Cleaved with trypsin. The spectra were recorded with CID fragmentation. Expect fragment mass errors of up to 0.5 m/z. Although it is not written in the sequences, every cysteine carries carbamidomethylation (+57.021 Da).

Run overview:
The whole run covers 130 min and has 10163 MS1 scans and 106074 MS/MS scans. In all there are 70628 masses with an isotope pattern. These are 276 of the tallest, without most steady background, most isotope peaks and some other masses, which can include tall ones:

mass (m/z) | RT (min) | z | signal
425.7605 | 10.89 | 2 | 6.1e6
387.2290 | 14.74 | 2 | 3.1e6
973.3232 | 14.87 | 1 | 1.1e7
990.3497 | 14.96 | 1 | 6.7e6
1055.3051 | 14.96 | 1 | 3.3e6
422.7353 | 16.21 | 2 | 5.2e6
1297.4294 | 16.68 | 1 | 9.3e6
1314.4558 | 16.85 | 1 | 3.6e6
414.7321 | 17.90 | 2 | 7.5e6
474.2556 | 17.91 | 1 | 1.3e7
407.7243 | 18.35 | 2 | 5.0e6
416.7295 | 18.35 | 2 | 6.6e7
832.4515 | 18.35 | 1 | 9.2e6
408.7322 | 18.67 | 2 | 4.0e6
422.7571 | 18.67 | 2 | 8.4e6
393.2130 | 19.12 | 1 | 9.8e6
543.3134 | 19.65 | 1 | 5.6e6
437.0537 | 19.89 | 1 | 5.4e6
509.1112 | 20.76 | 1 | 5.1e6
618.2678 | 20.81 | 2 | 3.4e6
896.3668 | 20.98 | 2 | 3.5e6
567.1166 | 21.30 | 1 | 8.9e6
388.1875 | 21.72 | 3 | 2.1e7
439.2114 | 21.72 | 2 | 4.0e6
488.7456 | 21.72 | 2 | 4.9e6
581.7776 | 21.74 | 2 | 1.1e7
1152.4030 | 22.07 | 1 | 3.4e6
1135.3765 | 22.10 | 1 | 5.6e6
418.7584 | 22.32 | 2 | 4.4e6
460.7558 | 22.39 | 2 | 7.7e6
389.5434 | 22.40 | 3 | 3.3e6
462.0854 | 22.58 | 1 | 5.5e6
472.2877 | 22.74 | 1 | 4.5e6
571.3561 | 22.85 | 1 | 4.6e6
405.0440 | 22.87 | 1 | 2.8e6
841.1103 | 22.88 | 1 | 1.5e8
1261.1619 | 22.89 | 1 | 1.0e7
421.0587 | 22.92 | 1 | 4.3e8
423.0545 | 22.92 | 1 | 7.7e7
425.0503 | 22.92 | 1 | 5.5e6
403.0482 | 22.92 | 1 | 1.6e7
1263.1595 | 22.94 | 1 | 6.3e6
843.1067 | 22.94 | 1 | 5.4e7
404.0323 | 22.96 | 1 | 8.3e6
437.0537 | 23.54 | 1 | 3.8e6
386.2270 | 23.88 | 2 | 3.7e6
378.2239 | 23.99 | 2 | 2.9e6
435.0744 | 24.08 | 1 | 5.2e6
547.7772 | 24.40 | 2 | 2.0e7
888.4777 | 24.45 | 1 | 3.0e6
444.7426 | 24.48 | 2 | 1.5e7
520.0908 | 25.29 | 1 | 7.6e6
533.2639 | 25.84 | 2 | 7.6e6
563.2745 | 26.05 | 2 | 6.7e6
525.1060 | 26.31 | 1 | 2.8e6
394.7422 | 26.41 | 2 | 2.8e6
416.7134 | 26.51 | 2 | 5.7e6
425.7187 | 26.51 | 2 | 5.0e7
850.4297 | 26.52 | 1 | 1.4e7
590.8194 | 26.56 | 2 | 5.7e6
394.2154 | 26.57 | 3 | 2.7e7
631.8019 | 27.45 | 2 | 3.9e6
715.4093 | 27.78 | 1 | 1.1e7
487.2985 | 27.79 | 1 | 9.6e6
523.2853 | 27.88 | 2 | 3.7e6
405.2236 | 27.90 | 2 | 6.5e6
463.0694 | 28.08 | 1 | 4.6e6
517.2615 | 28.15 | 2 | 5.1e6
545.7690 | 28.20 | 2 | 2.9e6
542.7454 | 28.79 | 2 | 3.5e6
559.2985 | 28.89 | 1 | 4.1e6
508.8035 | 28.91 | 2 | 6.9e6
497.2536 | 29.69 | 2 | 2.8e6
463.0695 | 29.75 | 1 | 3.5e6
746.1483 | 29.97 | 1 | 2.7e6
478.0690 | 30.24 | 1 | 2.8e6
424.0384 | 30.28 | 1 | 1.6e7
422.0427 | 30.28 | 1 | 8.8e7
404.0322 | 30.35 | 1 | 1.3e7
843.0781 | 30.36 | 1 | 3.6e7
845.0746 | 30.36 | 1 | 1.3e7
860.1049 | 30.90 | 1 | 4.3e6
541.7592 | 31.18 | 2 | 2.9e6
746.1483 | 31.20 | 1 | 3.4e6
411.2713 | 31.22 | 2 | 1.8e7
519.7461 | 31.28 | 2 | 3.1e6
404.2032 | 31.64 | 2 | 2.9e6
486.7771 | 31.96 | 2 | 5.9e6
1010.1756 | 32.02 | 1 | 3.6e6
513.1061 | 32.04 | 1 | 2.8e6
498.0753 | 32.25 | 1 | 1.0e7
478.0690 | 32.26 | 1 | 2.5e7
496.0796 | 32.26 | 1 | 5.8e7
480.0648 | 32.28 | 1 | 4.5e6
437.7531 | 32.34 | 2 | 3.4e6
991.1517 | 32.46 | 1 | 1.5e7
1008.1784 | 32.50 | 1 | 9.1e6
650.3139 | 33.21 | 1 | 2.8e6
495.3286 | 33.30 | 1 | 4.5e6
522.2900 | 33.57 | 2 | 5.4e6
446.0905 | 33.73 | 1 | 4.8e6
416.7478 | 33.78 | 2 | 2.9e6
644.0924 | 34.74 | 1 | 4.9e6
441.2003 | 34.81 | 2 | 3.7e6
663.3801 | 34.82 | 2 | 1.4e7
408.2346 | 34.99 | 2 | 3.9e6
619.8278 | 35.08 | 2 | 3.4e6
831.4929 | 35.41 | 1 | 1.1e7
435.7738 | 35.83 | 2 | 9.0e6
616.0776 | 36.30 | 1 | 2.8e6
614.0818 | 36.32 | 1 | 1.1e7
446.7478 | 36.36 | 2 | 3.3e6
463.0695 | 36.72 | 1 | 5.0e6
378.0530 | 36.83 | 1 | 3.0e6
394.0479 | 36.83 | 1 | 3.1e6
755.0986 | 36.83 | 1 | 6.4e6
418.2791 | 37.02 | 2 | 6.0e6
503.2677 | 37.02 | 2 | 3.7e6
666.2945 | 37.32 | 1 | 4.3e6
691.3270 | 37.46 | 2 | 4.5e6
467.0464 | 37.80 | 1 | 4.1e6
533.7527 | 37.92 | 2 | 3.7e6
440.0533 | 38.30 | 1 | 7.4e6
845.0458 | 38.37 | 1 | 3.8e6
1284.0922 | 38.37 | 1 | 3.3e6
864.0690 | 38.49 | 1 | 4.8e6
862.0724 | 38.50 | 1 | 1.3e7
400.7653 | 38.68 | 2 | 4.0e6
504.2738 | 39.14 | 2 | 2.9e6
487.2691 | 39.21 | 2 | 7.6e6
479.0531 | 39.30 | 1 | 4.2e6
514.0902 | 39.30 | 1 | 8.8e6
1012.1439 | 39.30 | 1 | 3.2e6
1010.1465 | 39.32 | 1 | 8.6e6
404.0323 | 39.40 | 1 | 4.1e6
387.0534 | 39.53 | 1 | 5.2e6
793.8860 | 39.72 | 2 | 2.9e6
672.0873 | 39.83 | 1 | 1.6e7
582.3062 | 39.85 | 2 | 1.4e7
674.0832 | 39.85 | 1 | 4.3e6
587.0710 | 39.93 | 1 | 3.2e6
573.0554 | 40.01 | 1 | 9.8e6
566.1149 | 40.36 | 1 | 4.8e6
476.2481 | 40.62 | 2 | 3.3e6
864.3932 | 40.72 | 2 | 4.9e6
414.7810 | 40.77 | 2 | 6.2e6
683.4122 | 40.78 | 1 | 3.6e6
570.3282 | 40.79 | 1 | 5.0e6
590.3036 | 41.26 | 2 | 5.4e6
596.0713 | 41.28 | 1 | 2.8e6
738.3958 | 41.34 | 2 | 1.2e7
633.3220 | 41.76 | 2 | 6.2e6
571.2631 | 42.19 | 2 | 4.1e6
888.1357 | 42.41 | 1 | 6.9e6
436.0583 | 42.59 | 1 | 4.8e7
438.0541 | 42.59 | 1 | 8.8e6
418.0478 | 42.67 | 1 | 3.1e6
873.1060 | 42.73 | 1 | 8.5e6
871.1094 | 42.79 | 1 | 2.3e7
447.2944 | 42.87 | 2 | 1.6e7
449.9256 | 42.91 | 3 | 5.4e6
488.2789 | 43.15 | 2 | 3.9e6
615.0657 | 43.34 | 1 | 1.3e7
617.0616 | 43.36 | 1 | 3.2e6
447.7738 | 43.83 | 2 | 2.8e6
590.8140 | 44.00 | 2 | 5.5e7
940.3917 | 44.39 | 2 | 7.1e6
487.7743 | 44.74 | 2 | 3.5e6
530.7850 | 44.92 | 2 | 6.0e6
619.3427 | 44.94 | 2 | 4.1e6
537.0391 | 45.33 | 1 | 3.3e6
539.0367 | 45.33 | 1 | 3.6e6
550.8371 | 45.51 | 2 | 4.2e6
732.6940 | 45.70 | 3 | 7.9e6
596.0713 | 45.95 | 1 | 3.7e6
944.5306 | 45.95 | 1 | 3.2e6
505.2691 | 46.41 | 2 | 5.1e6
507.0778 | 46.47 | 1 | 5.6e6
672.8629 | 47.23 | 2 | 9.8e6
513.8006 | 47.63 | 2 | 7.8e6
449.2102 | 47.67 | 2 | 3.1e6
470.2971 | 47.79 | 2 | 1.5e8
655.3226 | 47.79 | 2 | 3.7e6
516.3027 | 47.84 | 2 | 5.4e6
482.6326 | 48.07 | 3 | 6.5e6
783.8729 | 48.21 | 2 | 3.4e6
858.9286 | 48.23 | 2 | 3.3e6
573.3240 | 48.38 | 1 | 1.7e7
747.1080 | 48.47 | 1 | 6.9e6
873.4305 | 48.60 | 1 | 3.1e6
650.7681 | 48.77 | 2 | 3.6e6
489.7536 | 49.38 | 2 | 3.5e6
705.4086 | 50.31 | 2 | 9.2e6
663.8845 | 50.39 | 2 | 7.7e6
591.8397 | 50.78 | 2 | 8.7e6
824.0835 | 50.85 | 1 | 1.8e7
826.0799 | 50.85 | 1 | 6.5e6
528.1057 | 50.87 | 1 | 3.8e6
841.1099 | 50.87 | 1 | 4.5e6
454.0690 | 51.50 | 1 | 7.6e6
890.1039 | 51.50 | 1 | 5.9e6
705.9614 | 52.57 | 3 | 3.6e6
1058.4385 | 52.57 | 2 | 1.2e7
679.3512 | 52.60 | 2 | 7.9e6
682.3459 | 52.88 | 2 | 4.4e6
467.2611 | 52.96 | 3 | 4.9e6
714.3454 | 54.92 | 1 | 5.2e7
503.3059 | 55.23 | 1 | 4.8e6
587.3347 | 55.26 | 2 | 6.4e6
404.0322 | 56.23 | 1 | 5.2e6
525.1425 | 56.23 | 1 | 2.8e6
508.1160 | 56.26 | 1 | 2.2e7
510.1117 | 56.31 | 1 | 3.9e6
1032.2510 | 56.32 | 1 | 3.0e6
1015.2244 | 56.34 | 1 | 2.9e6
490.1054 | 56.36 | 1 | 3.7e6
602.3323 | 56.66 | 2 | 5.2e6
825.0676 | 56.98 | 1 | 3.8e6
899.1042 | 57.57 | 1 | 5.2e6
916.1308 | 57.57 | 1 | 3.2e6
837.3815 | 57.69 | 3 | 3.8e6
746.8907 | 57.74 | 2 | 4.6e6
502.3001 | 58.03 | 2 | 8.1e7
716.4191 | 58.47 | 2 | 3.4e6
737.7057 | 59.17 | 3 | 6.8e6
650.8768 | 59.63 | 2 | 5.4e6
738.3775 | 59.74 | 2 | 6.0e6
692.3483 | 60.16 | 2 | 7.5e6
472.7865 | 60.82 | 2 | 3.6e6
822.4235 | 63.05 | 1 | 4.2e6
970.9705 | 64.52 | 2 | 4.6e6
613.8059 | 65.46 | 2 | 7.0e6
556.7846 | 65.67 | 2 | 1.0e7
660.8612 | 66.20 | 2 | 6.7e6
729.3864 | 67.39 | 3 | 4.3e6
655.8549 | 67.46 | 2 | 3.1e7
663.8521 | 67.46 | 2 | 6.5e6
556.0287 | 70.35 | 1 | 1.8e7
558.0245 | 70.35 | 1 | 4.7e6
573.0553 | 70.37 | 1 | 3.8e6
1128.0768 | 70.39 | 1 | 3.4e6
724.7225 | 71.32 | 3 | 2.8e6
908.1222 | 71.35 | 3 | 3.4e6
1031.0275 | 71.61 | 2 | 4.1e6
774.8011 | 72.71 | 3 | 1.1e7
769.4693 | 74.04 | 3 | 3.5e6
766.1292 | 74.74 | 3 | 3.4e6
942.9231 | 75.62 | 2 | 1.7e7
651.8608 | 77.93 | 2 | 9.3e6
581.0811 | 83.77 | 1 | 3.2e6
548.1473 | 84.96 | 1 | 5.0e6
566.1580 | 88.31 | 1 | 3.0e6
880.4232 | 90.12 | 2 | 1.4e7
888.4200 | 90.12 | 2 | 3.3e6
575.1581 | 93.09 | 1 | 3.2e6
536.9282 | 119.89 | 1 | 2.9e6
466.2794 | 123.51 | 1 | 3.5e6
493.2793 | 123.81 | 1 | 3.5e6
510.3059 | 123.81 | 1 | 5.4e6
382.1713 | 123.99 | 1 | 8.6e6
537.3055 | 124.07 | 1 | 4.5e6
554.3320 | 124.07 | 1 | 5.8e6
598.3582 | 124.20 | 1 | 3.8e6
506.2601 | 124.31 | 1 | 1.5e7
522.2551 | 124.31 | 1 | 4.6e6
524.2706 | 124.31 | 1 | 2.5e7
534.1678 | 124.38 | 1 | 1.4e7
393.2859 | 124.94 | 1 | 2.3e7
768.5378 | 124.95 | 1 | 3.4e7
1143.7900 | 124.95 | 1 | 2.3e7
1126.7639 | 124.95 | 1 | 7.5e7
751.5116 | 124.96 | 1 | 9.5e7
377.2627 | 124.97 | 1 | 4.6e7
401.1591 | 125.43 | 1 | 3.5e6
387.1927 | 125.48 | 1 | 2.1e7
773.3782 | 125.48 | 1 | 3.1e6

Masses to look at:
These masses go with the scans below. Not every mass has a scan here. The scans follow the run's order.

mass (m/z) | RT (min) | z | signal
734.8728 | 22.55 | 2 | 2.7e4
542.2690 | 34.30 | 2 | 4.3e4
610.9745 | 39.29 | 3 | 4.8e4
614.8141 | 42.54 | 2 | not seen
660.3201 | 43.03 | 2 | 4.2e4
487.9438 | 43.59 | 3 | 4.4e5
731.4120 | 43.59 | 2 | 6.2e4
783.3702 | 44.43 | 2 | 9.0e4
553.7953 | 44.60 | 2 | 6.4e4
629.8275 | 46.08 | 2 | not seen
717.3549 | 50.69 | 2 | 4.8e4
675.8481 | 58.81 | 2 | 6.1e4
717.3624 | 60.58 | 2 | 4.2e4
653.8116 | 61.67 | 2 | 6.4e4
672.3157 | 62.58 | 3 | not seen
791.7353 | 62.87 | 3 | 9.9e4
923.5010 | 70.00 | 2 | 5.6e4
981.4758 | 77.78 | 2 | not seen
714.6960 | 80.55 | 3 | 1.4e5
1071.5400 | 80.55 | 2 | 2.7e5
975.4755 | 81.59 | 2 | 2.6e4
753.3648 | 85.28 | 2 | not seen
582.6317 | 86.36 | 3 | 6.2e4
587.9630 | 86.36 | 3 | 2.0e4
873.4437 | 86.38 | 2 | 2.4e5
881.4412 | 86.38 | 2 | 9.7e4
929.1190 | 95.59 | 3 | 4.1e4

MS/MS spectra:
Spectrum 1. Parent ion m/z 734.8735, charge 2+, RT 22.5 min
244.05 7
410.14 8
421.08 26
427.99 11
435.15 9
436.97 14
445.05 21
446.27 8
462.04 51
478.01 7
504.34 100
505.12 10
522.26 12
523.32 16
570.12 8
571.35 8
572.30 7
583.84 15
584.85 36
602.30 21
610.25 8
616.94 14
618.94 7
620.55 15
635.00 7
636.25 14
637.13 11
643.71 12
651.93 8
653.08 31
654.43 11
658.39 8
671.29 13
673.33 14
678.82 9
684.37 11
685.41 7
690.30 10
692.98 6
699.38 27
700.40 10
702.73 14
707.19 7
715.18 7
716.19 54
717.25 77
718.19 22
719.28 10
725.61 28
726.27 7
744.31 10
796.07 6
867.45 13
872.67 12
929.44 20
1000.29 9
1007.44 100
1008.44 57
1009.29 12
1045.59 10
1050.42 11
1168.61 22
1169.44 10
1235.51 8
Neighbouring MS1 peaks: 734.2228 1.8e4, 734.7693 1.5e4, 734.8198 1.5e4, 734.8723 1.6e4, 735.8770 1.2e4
Candidates, best first:
- SAAAPAAGGAAAPAAESK, high
Annotated peaks: y10^2 = 436.97, b7-18 = 522.26, y14^2 = 584.85, y6 = 602.30, y15^2 = 620.55, b9-18 = 636.25, b9 = 654.43, y7 = 673.33, y8 = 744.31, b12 = 867.45, y11 = 929.44, y14 = 1168.61, y14 13C = 1169.44, b16 = 1235.51

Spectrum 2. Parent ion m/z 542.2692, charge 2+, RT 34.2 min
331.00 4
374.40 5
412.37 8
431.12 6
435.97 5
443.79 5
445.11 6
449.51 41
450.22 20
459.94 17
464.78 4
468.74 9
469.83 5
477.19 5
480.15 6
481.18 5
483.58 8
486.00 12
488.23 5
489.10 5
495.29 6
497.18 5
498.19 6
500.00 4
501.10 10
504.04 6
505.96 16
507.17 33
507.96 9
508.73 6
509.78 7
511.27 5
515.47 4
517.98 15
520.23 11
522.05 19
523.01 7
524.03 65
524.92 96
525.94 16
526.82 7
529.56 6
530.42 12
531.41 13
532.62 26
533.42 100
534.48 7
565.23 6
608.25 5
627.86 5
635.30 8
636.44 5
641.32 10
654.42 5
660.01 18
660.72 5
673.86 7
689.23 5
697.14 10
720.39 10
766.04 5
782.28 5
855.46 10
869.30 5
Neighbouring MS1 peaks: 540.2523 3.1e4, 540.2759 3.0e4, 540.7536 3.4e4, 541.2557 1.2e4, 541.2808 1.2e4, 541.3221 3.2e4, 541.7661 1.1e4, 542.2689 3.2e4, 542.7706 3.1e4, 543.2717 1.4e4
Candidates, best first:
- (+42.01)-ATSFQGTTTK, medium
Annotated peaks: b4-18 = 431.12, y4 = 450.22, y9^2 = 486.00, y5 = 507.17, parent-18^2 = 533.42, y6 = 635.30, y6 13C = 636.44, y7 = 782.28

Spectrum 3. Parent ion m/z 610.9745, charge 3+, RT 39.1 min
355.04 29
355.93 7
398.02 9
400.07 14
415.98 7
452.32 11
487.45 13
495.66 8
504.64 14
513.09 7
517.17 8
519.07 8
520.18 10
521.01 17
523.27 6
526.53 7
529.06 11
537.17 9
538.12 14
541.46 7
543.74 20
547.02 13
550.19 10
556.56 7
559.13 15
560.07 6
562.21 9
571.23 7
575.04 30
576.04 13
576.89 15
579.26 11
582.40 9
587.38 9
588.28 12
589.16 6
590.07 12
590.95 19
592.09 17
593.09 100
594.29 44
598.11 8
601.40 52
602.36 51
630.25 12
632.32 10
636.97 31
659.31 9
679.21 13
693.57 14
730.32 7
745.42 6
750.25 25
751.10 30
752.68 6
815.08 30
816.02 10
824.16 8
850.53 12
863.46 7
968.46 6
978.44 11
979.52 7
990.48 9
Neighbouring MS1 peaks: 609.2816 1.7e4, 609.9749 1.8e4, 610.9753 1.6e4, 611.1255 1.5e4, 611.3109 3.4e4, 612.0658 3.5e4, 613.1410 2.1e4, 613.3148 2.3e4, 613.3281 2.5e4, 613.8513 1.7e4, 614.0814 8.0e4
Candidates, best first:
- MAQDIAKPIIAENCEK, high
Annotated peaks: y9^2 = 537.17, b10^2 = 541.46, y4 = 550.19, b5 = 559.13, b5 13C = 560.07, b11^2 = 576.89, y10^2 = 601.40, b6 = 630.25, y11^2 = 636.97, y5 = 679.21, y12^2 = 693.57, a7 = 730.32, y6 = 750.25, y13^2 = 751.10, y14^2 = 815.08, y15^2 = 850.53, y7 = 863.46, b9 = 968.46

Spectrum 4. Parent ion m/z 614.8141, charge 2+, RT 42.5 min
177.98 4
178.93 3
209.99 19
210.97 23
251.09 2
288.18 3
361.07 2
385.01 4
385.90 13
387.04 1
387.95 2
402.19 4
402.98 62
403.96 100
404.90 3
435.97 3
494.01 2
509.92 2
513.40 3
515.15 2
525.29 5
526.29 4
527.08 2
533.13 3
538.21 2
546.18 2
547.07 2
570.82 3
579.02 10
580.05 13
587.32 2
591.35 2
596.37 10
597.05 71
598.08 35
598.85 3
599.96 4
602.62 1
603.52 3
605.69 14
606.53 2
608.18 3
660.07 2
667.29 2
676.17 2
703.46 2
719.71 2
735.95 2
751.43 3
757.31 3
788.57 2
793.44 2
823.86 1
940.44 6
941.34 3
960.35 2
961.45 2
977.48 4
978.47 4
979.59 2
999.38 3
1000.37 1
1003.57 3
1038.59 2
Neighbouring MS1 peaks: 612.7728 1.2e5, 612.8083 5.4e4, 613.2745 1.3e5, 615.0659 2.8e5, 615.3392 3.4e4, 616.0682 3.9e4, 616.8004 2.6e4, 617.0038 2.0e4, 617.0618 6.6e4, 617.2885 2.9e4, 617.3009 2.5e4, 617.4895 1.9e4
Candidates, best first:
- HIQLSMDDIR picked at isotope +1, fairly high
Annotated peaks: b2 = 251.09, y2 = 288.18, b8 = 940.44, b8 13C = 941.34, y8-17 = 960.35, y8 = 977.48

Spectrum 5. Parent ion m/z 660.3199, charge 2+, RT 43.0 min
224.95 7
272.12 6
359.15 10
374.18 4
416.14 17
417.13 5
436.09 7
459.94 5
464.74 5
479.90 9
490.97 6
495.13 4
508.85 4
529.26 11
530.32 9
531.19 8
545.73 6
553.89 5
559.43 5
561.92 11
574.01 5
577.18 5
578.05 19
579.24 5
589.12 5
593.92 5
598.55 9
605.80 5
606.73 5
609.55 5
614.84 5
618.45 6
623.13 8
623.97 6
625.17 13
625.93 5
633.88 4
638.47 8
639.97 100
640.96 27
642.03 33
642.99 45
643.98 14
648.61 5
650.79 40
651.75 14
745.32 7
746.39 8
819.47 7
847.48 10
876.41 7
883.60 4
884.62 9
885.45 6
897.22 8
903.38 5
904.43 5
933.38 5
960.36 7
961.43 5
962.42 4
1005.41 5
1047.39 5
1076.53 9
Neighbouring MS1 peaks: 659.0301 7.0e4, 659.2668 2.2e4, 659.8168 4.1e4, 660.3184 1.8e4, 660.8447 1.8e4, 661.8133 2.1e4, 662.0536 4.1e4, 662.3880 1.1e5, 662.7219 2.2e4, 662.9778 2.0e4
Candidates, best first:
- LEAEMSELGSPR picked at isotope +1, high
Annotated peaks: y2 = 272.12, y3 = 359.15, y4 = 416.14, y4 13C = 417.13, y5 = 529.26, parent-18^2 = 650.79, y7 = 745.32, y8 = 876.41, b8 = 903.38, b9 = 960.36, b9 13C = 961.43, y9 = 1005.41, b10 = 1047.39, y10 = 1076.53

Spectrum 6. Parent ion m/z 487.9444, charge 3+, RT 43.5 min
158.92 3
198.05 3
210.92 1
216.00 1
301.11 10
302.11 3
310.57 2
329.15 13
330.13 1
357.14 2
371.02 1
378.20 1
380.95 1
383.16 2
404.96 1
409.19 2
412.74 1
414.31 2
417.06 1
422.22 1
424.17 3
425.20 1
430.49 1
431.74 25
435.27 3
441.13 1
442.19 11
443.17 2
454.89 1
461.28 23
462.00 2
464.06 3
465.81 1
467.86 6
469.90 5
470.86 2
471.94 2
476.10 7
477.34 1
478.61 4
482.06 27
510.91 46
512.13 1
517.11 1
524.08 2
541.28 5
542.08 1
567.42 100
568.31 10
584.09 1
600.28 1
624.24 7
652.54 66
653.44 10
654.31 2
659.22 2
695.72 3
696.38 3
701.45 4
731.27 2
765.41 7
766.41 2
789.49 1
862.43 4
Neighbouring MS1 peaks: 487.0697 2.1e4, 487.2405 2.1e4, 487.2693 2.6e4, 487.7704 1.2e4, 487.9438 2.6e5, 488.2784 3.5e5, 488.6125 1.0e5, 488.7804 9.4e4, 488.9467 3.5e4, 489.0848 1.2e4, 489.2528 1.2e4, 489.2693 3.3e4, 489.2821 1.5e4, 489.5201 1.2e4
Candidates, best first:
- ASGLLVPGLASHSPR, high
Annotated peaks: b2 = 158.92, b3-18 = 198.05, a4 = 301.11, b4 = 329.15, b5-18 = 424.17, b5-18 13C = 425.20, b10-18^2 or b10-17^2 = 431.74, b5 = 442.19, b5 13C = 443.17, y9^2 = 461.28, parent-18^3 = 482.06, y10^2 = 510.91, b6 = 541.28, y11^2 = 567.42, y13^2 = 652.54, y14^2 = 696.38

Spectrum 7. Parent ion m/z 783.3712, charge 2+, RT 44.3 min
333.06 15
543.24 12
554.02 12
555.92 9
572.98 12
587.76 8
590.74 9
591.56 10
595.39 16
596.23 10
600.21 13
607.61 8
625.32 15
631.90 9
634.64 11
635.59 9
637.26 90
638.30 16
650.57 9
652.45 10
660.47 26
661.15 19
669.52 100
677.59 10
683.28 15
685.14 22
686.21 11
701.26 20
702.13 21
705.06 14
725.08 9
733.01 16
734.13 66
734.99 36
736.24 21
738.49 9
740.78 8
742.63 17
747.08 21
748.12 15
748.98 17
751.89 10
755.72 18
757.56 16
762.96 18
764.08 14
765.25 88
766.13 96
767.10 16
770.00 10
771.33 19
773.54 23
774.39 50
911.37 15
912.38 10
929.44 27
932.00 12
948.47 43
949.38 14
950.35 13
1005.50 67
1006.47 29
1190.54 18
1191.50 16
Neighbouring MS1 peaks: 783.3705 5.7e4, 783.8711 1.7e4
Candidates, best first:
- EVFGQGPDVGNQYR, fairly high
Annotated peaks: b5-18 = 543.24, b6-18 = 600.21, y5 = 637.26, y5 13C = 638.30, y12^2 = 669.52, y6 = 736.24, parent-18^2 = 774.39, b9-18 = 911.37, b9 = 929.44, y8 = 948.47, y8 13C = 949.38, y9 = 1005.50, y9 13C = 1006.47, y11 = 1190.54, y11 13C = 1191.50

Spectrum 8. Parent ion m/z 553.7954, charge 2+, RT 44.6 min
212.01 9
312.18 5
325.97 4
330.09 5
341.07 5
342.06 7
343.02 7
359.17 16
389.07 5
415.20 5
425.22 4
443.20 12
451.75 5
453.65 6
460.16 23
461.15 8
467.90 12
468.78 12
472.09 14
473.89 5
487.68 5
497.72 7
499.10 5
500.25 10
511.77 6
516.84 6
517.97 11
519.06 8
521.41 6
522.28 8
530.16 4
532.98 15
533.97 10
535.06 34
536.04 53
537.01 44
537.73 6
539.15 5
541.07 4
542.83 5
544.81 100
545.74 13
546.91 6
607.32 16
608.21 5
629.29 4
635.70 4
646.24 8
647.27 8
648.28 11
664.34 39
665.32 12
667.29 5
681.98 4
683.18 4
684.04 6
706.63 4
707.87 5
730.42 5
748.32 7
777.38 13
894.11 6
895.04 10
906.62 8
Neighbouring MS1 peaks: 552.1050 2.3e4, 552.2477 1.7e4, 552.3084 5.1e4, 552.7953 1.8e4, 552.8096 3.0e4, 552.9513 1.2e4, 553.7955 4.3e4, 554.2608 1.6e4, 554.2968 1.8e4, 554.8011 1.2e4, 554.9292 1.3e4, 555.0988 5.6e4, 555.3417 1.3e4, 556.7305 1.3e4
Candidates, best first:
- LSELGFTPSR, high
Annotated peaks: b3-18 = 312.18, b3 = 330.09, y3 = 359.17, a4 = 415.20, b4-18 = 425.22, b4 = 443.20, y4 = 460.16, y4 13C = 461.15, b5 = 500.25, parent-18^2 = 544.81, y5 = 607.32, y5 13C = 608.21, b6-18 = 629.29, y6-18 = 646.24, y6 = 664.34, y6 13C = 665.32, b7-18 = 730.42, b7 = 748.32, y7 = 777.38

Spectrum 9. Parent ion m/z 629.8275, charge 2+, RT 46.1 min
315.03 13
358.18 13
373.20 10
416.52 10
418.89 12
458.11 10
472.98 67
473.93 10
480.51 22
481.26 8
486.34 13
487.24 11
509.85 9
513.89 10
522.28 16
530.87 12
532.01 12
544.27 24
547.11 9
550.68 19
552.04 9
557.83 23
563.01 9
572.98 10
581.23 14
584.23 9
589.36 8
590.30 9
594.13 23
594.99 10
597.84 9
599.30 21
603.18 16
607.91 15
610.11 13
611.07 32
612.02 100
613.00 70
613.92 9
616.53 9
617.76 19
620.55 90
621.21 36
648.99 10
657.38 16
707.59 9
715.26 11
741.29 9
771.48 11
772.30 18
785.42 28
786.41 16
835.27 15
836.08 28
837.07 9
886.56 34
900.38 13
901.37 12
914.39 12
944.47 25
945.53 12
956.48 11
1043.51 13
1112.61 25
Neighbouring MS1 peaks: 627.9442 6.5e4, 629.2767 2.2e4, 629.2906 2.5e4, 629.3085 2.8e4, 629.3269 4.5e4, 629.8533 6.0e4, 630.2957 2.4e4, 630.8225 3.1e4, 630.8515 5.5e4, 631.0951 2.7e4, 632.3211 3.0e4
Candidates, best first:
- LTEEWLQNPK picked at isotope +1, high
Annotated peaks: y3 = 358.18, b4 = 472.98, b4 13C = 473.93, y4 = 486.34, y8^2 = 522.28, y5 = 599.30, parent-18^2 = 620.55, parent-17^2 = 621.21, b6 = 772.30, y6 = 785.42, y6 13C = 786.41, b7 = 900.38, y7 = 914.39, y8 = 1043.51

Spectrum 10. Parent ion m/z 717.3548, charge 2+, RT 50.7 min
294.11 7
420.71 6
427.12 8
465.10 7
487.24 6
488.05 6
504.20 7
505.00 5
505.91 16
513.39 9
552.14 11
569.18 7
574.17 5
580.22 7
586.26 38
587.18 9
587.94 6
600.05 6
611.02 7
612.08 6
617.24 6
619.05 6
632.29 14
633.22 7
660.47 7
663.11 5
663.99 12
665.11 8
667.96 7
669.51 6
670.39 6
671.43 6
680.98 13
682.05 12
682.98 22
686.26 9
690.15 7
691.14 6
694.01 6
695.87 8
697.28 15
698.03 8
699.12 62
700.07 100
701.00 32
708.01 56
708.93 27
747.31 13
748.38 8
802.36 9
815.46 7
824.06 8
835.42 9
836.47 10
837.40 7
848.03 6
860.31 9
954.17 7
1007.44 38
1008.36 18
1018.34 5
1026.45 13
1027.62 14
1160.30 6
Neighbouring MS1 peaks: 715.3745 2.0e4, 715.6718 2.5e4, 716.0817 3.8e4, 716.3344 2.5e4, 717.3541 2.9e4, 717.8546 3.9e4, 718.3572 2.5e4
Candidates, best first:
- VNNVFIDGADDVR, high
Annotated peaks: b4 = 427.12, y4-17 = 487.24, y4 = 504.20, b5 = 574.17, y6 = 632.29, y6 13C = 633.22, y12^2 = 667.96, b6-17 = 670.39, parent-18^2 = 708.01, y7 = 747.31, y7 13C = 748.38, b7 = 802.36, y8 = 860.31, y9 = 1007.44, y9 13C = 1008.36

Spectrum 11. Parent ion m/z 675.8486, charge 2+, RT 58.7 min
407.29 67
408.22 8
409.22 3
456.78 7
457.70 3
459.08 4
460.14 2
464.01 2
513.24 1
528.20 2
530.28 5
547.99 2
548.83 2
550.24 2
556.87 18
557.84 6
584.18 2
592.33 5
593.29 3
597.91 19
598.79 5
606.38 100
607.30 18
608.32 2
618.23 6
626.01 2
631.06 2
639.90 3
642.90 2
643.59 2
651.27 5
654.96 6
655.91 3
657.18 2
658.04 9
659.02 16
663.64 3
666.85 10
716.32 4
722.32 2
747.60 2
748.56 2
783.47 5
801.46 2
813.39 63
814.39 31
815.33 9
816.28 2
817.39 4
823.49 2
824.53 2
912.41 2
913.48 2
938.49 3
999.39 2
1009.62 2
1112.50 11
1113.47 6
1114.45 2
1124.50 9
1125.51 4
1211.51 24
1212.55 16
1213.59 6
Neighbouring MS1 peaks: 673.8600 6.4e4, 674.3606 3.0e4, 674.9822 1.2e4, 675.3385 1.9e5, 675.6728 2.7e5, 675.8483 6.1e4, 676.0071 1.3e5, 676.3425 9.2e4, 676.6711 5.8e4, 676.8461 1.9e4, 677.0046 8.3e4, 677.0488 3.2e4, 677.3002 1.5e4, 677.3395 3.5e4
Candidates, best first:
- LIDADTATFLDR, fairly high
Annotated peaks: y4 = 550.24, y5 = 651.27, parent-18^2 = 666.85, b8-18 = 783.47, y7 = 823.49, y8 = 938.49, y10 = 1124.50, y10 13C = 1125.51

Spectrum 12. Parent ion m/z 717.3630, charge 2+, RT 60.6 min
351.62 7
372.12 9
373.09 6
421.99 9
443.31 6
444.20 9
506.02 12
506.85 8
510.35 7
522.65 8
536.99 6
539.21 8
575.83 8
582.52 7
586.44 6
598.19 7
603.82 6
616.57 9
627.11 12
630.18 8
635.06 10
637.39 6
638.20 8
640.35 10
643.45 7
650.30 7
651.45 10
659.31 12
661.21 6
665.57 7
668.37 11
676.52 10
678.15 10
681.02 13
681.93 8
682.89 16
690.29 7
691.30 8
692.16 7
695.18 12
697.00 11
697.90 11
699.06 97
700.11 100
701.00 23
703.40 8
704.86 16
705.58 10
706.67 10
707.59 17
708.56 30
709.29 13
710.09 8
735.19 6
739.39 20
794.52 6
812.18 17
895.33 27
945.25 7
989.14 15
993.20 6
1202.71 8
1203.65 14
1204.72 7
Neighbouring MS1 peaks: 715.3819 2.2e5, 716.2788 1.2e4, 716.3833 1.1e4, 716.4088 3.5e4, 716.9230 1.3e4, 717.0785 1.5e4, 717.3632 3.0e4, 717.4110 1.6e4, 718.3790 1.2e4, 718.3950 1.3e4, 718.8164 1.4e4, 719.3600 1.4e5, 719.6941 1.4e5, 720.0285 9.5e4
Candidates, best first:
- YNNFGVASALIQH, low
Annotated peaks: y4 = 510.35, b4 = 539.21, y6-18 = 650.30, y6 = 668.37, b6-17 = 678.15, b6 = 695.18, parent-18^2 = 708.56, y7 = 739.39, y9 = 895.33

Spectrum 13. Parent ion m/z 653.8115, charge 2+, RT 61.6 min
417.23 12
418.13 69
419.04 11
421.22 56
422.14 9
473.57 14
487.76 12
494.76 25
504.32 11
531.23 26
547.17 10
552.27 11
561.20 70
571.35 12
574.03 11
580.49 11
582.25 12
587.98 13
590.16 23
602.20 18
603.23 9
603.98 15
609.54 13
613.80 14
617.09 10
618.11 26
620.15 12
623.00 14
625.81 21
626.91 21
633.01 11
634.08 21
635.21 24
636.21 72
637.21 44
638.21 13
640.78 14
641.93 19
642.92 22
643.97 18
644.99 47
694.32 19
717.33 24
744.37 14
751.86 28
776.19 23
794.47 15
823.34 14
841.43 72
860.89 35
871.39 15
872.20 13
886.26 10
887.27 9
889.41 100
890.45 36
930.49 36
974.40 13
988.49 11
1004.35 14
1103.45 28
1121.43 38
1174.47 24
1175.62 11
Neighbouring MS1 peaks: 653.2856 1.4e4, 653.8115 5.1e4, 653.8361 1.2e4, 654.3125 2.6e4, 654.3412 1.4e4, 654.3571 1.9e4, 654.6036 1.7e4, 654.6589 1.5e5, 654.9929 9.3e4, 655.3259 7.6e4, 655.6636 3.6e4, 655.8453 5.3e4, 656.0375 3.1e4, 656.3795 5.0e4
Candidates, best first:
- LTPDYDALDVAN, high
Annotated peaks: y4 = 418.13, y4 13C = 419.04, y5 = 531.23, b5 = 590.16, y6 = 602.20, y6 13C = 603.23, parent-18^2 = 644.99, y7 = 717.33, b7 = 776.19, b8-18 = 871.39, b8 = 889.41, b8 13C = 890.45, b9 = 1004.35, b10 = 1103.45, b11 = 1174.47, b11 13C = 1175.62

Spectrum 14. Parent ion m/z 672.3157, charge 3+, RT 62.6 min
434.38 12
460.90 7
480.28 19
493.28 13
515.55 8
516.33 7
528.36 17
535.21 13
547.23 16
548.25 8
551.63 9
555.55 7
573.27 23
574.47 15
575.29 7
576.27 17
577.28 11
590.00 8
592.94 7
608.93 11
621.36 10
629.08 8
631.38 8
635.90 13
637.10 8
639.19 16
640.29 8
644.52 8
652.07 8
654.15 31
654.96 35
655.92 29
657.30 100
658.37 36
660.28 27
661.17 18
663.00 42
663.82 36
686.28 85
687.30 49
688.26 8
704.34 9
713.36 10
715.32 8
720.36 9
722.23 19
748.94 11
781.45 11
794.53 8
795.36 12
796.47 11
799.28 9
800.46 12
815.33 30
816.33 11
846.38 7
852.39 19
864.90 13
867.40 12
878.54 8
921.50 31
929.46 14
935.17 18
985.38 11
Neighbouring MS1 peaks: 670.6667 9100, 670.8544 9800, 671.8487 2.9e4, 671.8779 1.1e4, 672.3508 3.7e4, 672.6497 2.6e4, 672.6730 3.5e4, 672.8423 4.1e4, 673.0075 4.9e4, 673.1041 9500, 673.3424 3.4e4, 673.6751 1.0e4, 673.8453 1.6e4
Candidates, best first:
- DVNHFASDVYYQGMQLK, fairly high
Annotated peaks: b9^2 = 493.28, y5 = 576.27, y6-18 = 686.28, y6-18 13C = 687.30, y6 = 704.34, b12^2 = 720.36, b13^2 = 748.94, y7 = 867.40, b15^2 = 878.54, b16^2 = 935.17, b9 = 985.38

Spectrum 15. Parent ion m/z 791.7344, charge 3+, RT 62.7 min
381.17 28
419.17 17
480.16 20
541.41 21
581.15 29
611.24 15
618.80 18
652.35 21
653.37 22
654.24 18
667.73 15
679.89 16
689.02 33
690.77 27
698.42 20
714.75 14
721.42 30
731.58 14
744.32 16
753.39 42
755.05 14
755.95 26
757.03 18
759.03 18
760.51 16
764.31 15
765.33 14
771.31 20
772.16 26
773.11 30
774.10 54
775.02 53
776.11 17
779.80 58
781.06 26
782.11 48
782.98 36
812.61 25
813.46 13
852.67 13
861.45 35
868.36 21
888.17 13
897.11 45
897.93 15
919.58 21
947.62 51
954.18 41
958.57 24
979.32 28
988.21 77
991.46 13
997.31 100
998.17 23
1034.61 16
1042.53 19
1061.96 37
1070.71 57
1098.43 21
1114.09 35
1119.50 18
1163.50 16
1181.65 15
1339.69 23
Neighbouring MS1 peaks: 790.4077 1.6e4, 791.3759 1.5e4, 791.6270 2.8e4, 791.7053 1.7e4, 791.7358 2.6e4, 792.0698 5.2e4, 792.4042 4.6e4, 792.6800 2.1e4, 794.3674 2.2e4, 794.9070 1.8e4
Candidates, best first:
- AVLVDHALTAGAGEAESEATVFSK, high
Annotated peaks: y3 = 381.17, y4 = 480.16, y5 = 581.15, y6 = 652.35, b14^2 = 653.37, b15-18^2 = 679.89, b15^2 = 689.02, b16-18^2 = 744.32, b16^2 = 753.39, y7-17 = 764.31, b18^2 = 861.45, y8 = 868.36, b19^2 = 897.11, b20^2 = 947.62, y9-18 = 979.32, b10 = 991.46, y9 = 997.31, y9 13C = 998.17, b22^2 = 1070.71, b23^2 = 1114.09, b12 = 1119.50

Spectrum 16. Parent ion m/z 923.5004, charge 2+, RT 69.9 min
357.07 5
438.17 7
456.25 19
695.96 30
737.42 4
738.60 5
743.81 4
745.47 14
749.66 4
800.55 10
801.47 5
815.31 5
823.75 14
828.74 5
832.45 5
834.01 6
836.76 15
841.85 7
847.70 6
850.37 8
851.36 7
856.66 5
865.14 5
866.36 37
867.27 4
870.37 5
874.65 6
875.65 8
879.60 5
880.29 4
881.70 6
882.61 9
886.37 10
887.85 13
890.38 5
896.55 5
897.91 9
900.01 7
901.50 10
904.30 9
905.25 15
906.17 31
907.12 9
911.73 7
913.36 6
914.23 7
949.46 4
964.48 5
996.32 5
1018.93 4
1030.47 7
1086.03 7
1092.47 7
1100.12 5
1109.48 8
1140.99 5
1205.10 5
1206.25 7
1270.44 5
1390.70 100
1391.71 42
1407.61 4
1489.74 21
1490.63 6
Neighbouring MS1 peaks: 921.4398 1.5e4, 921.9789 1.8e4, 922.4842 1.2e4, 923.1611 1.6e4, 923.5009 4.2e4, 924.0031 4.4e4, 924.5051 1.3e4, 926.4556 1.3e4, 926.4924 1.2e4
Candidates, best first:
- SLGVVPQDTVLFNDTIK, fairly high
Annotated peaks: b4 = 357.07, b5-18 = 438.17, b5 = 456.25, y12^2 = 695.96, y6 = 737.42, y13^2 = 745.47, y15^2 = 823.75, y7-18 = 832.45, y7 = 850.37, y8 = 949.46, b11-17 = 1092.47, b11 = 1109.48, y12 = 1390.70, y12 13C = 1391.71, y13 = 1489.74, y13 13C = 1490.63

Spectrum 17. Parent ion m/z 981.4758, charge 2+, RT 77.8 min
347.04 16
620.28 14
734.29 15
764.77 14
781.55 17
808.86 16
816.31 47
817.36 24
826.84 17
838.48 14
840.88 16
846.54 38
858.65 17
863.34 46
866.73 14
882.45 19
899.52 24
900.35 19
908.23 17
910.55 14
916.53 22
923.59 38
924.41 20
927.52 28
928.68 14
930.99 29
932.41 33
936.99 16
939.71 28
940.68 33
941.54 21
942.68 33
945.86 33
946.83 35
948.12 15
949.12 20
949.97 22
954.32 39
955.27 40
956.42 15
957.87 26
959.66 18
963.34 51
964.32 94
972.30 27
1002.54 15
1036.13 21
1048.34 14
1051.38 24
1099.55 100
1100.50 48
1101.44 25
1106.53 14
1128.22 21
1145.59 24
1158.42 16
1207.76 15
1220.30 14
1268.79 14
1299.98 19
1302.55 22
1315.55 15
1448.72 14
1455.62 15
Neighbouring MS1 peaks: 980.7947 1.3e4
Candidates, best first:
- GVIDFDSEPWPVISDSAK, fairly high
Annotated peaks: y6 = 620.28, b7 = 734.29, y8 = 816.31, y8 13C = 817.36, b8 = 863.34, parent-18^2 = 972.30, y9 = 1002.54, y10 = 1099.55, y10 13C = 1100.50, y12 = 1315.55, b13 = 1455.62

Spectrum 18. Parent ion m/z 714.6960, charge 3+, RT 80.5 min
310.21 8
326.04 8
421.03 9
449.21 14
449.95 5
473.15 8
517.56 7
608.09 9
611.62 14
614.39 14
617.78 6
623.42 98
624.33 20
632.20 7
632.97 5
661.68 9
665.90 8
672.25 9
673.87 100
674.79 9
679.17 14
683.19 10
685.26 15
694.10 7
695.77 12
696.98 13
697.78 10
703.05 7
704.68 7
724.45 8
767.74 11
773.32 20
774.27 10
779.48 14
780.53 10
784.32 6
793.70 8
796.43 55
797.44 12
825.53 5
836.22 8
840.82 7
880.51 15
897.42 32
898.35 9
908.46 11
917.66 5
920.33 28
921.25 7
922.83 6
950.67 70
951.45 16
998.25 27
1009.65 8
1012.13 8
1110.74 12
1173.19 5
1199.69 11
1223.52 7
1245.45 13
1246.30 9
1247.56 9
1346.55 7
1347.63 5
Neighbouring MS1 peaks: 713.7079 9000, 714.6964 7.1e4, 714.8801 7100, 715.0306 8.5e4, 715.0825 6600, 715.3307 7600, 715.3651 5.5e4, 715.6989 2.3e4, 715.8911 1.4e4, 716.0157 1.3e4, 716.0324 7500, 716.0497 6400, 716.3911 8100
Candidates, best first:
- LQNLDVITPDLFDNAYYK, high
Annotated peaks: y2 = 310.21, b8^2 = 449.21, y3 = 473.15, y10-18^2 = 614.39, y10^2 = 623.42, y11^2 = 673.87, b6 = 683.19, b12^2 = 685.26, y6 = 773.32, y6 13C = 774.27, b7 = 796.43, b7 13C = 797.44, b8-17 = 880.51, b8 = 897.42, b8 13C = 898.35, y7 = 920.33, y7 13C = 921.25, y16^2 = 950.67, y10 = 1245.45, y10 13C = 1246.30, y11 = 1346.55, y11 13C = 1347.63

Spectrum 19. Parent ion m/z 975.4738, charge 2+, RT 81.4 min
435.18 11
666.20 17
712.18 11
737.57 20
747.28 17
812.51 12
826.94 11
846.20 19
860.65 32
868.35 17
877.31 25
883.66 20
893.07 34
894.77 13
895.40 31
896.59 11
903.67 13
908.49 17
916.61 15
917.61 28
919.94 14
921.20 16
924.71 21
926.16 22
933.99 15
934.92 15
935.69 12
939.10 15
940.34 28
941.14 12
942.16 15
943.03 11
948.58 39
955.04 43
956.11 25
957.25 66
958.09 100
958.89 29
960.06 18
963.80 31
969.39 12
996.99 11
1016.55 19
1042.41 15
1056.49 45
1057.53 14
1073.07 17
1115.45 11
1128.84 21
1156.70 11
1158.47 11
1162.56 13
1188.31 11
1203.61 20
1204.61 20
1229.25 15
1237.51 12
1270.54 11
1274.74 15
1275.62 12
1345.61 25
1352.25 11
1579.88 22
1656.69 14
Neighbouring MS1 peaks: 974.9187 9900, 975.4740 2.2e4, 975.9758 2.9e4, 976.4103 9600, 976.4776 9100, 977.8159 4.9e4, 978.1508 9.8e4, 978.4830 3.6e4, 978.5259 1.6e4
Candidates, best first:
- NFASNAAAFSSAFTTAMIK, fairly high
Annotated peaks: b8 = 747.28, b9-17 = 877.31, y9 = 969.39, y10 = 1056.49, y10 13C = 1057.53, y11 = 1203.61, y12 = 1274.74, y12 13C = 1275.62, y13 = 1345.61

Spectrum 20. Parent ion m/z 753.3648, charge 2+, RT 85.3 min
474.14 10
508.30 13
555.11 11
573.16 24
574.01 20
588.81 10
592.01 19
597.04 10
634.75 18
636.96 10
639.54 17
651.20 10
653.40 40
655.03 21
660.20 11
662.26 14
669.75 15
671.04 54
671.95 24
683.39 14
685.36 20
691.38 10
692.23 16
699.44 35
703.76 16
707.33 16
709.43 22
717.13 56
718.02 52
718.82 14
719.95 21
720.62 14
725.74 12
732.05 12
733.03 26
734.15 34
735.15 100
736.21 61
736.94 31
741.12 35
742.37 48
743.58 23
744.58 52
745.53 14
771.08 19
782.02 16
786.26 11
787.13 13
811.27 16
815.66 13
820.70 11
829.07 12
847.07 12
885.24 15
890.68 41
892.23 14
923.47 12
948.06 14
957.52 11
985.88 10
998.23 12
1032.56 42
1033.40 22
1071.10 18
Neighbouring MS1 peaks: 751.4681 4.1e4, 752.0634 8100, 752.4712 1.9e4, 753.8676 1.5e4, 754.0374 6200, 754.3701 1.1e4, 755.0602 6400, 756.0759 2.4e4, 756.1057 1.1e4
Candidates, best first:
- APSAFFVFMGEFR, fairly high
Annotated peaks: b5 = 474.14, y4 = 508.30, parent-18^2 = 744.58, y6 = 786.26, y7 = 885.24, y8 = 1032.56, y8 13C = 1033.40

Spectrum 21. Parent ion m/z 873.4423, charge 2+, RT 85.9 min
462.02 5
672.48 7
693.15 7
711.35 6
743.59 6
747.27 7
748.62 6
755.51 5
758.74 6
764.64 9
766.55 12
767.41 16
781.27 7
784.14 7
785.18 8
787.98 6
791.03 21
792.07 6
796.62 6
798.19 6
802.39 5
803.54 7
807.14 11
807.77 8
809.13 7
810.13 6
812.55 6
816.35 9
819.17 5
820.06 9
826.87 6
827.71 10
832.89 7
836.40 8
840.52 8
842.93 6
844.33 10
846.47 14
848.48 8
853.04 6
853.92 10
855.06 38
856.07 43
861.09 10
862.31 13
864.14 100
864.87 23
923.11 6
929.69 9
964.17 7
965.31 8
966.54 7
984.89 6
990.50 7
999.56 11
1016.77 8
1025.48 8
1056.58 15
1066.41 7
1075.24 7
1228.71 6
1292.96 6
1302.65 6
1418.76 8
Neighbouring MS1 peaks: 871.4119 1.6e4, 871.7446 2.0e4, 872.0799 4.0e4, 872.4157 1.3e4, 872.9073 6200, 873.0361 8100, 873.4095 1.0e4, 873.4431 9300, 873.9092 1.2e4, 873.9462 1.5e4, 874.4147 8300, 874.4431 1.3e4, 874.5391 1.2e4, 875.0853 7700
Candidates, best first:
- VDLSDCGPMVLDALLK, fairly high
Annotated peaks: y6 = 672.48, b7 = 747.27, y14^2 = 766.55, a8 = 816.35, b8 = 844.33, parent-18^2 = 864.14, y9 = 999.56, y10 = 1056.58, b12 = 1302.65, y13 = 1418.76

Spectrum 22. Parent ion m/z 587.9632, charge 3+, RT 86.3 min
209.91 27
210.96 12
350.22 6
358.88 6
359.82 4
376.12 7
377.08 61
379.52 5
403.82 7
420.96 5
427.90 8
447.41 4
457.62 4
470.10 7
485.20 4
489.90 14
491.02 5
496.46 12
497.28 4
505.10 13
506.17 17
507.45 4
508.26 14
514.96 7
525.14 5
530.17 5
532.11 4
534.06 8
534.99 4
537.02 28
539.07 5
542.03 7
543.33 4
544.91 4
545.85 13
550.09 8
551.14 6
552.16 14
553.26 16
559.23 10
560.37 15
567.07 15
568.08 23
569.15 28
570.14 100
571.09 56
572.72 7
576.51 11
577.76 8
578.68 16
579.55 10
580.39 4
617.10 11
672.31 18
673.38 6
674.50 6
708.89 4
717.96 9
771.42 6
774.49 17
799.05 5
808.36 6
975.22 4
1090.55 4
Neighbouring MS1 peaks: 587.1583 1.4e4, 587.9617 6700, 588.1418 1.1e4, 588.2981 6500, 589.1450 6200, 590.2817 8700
Candidates, best first:
- VDLSDCGPM(+15.99)VLDALLK, high
Annotated peaks: b9^2 = 496.46, y9^2 = 508.26, b5 = 530.17, y10^2 or b10-18^2 = 537.02, b10^2 = 545.85, y5 = 559.23, y11^2 = 617.10, y6 or b6-18 = 672.31, y12^2 = 674.50, y13^2 = 717.96, y7 = 771.42, y14^2 = 774.49, b15^2 = 808.36, b10 = 1090.55

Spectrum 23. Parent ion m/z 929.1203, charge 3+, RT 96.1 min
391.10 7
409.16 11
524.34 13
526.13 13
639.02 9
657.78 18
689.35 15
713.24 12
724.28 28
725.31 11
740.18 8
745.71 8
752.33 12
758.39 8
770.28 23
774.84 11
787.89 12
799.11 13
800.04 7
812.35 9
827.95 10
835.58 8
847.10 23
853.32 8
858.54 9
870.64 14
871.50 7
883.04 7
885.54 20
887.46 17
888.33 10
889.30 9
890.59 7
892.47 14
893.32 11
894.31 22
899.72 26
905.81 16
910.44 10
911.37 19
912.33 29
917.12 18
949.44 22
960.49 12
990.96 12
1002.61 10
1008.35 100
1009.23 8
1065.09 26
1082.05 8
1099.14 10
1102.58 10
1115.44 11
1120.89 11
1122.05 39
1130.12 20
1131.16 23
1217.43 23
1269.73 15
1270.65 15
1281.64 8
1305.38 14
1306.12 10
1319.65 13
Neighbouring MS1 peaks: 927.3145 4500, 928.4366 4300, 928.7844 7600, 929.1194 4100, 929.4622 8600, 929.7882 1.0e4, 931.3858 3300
Candidates, best first:
- WFGGNLASGGAAGASSLFFVYSLDYAR picked at isotope +1, medium
Annotated peaks: y3 = 409.16, y4 = 524.34, y6 = 724.28, y6 13C = 725.31, y7 = 887.46, y7 13C = 888.33, b9 = 890.59, b20^2 = 949.44, y9-18 = 1115.44, b23-18^2 = 1122.05, b23^2 = 1131.16, b14 = 1217.43

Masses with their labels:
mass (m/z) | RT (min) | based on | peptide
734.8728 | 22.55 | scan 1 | SAAAPAAGGAAAPAAESK
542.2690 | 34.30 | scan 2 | (+42.01)-ATSFQGTTTK (uncertain)
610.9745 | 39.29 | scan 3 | MAQDIAKPIIAENCEK
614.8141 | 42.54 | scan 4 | HIQLSMDDIR picked at isotope +1
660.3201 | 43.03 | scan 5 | LEAEMSELGSPR picked at isotope +1
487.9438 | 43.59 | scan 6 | ASGLLVPGLASHSPR
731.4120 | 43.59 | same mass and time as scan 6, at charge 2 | ASGLLVPGLASHSPR
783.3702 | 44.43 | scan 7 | EVFGQGPDVGNQYR
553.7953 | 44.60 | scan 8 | LSELGFTPSR
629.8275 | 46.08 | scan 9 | LTEEWLQNPK picked at isotope +1
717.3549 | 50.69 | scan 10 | VNNVFIDGADDVR
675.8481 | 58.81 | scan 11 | LIDADTATFLDR
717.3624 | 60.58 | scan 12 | YNNFGVASALIQH (uncertain)
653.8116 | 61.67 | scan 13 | LTPDYDALDVAN
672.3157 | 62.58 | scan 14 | DVNHFASDVYYQGMQLK
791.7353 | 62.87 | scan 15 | AVLVDHALTAGAGEAESEATVFSK
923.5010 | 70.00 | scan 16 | SLGVVPQDTVLFNDTIK
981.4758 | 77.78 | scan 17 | GVIDFDSEPWPVISDSAK
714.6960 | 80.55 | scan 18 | LQNLDVITPDLFDNAYYK
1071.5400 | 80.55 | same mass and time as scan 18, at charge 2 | LQNLDVITPDLFDNAYYK
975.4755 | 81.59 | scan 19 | NFASNAAAFSSAFTTAMIK
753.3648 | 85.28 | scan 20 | APSAFFVFMGEFR
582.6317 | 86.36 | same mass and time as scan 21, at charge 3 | VDLSDCGPMVLDALLK
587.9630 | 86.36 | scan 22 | VDLSDCGPM(+15.99)VLDALLK
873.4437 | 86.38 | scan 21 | VDLSDCGPMVLDALLK
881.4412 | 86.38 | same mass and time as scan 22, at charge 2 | VDLSDCGPM(+15.99)VLDALLK
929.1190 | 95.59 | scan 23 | WFGGNLASGGAAGASSLFFVYSLDYAR picked at isotope +1 (uncertain)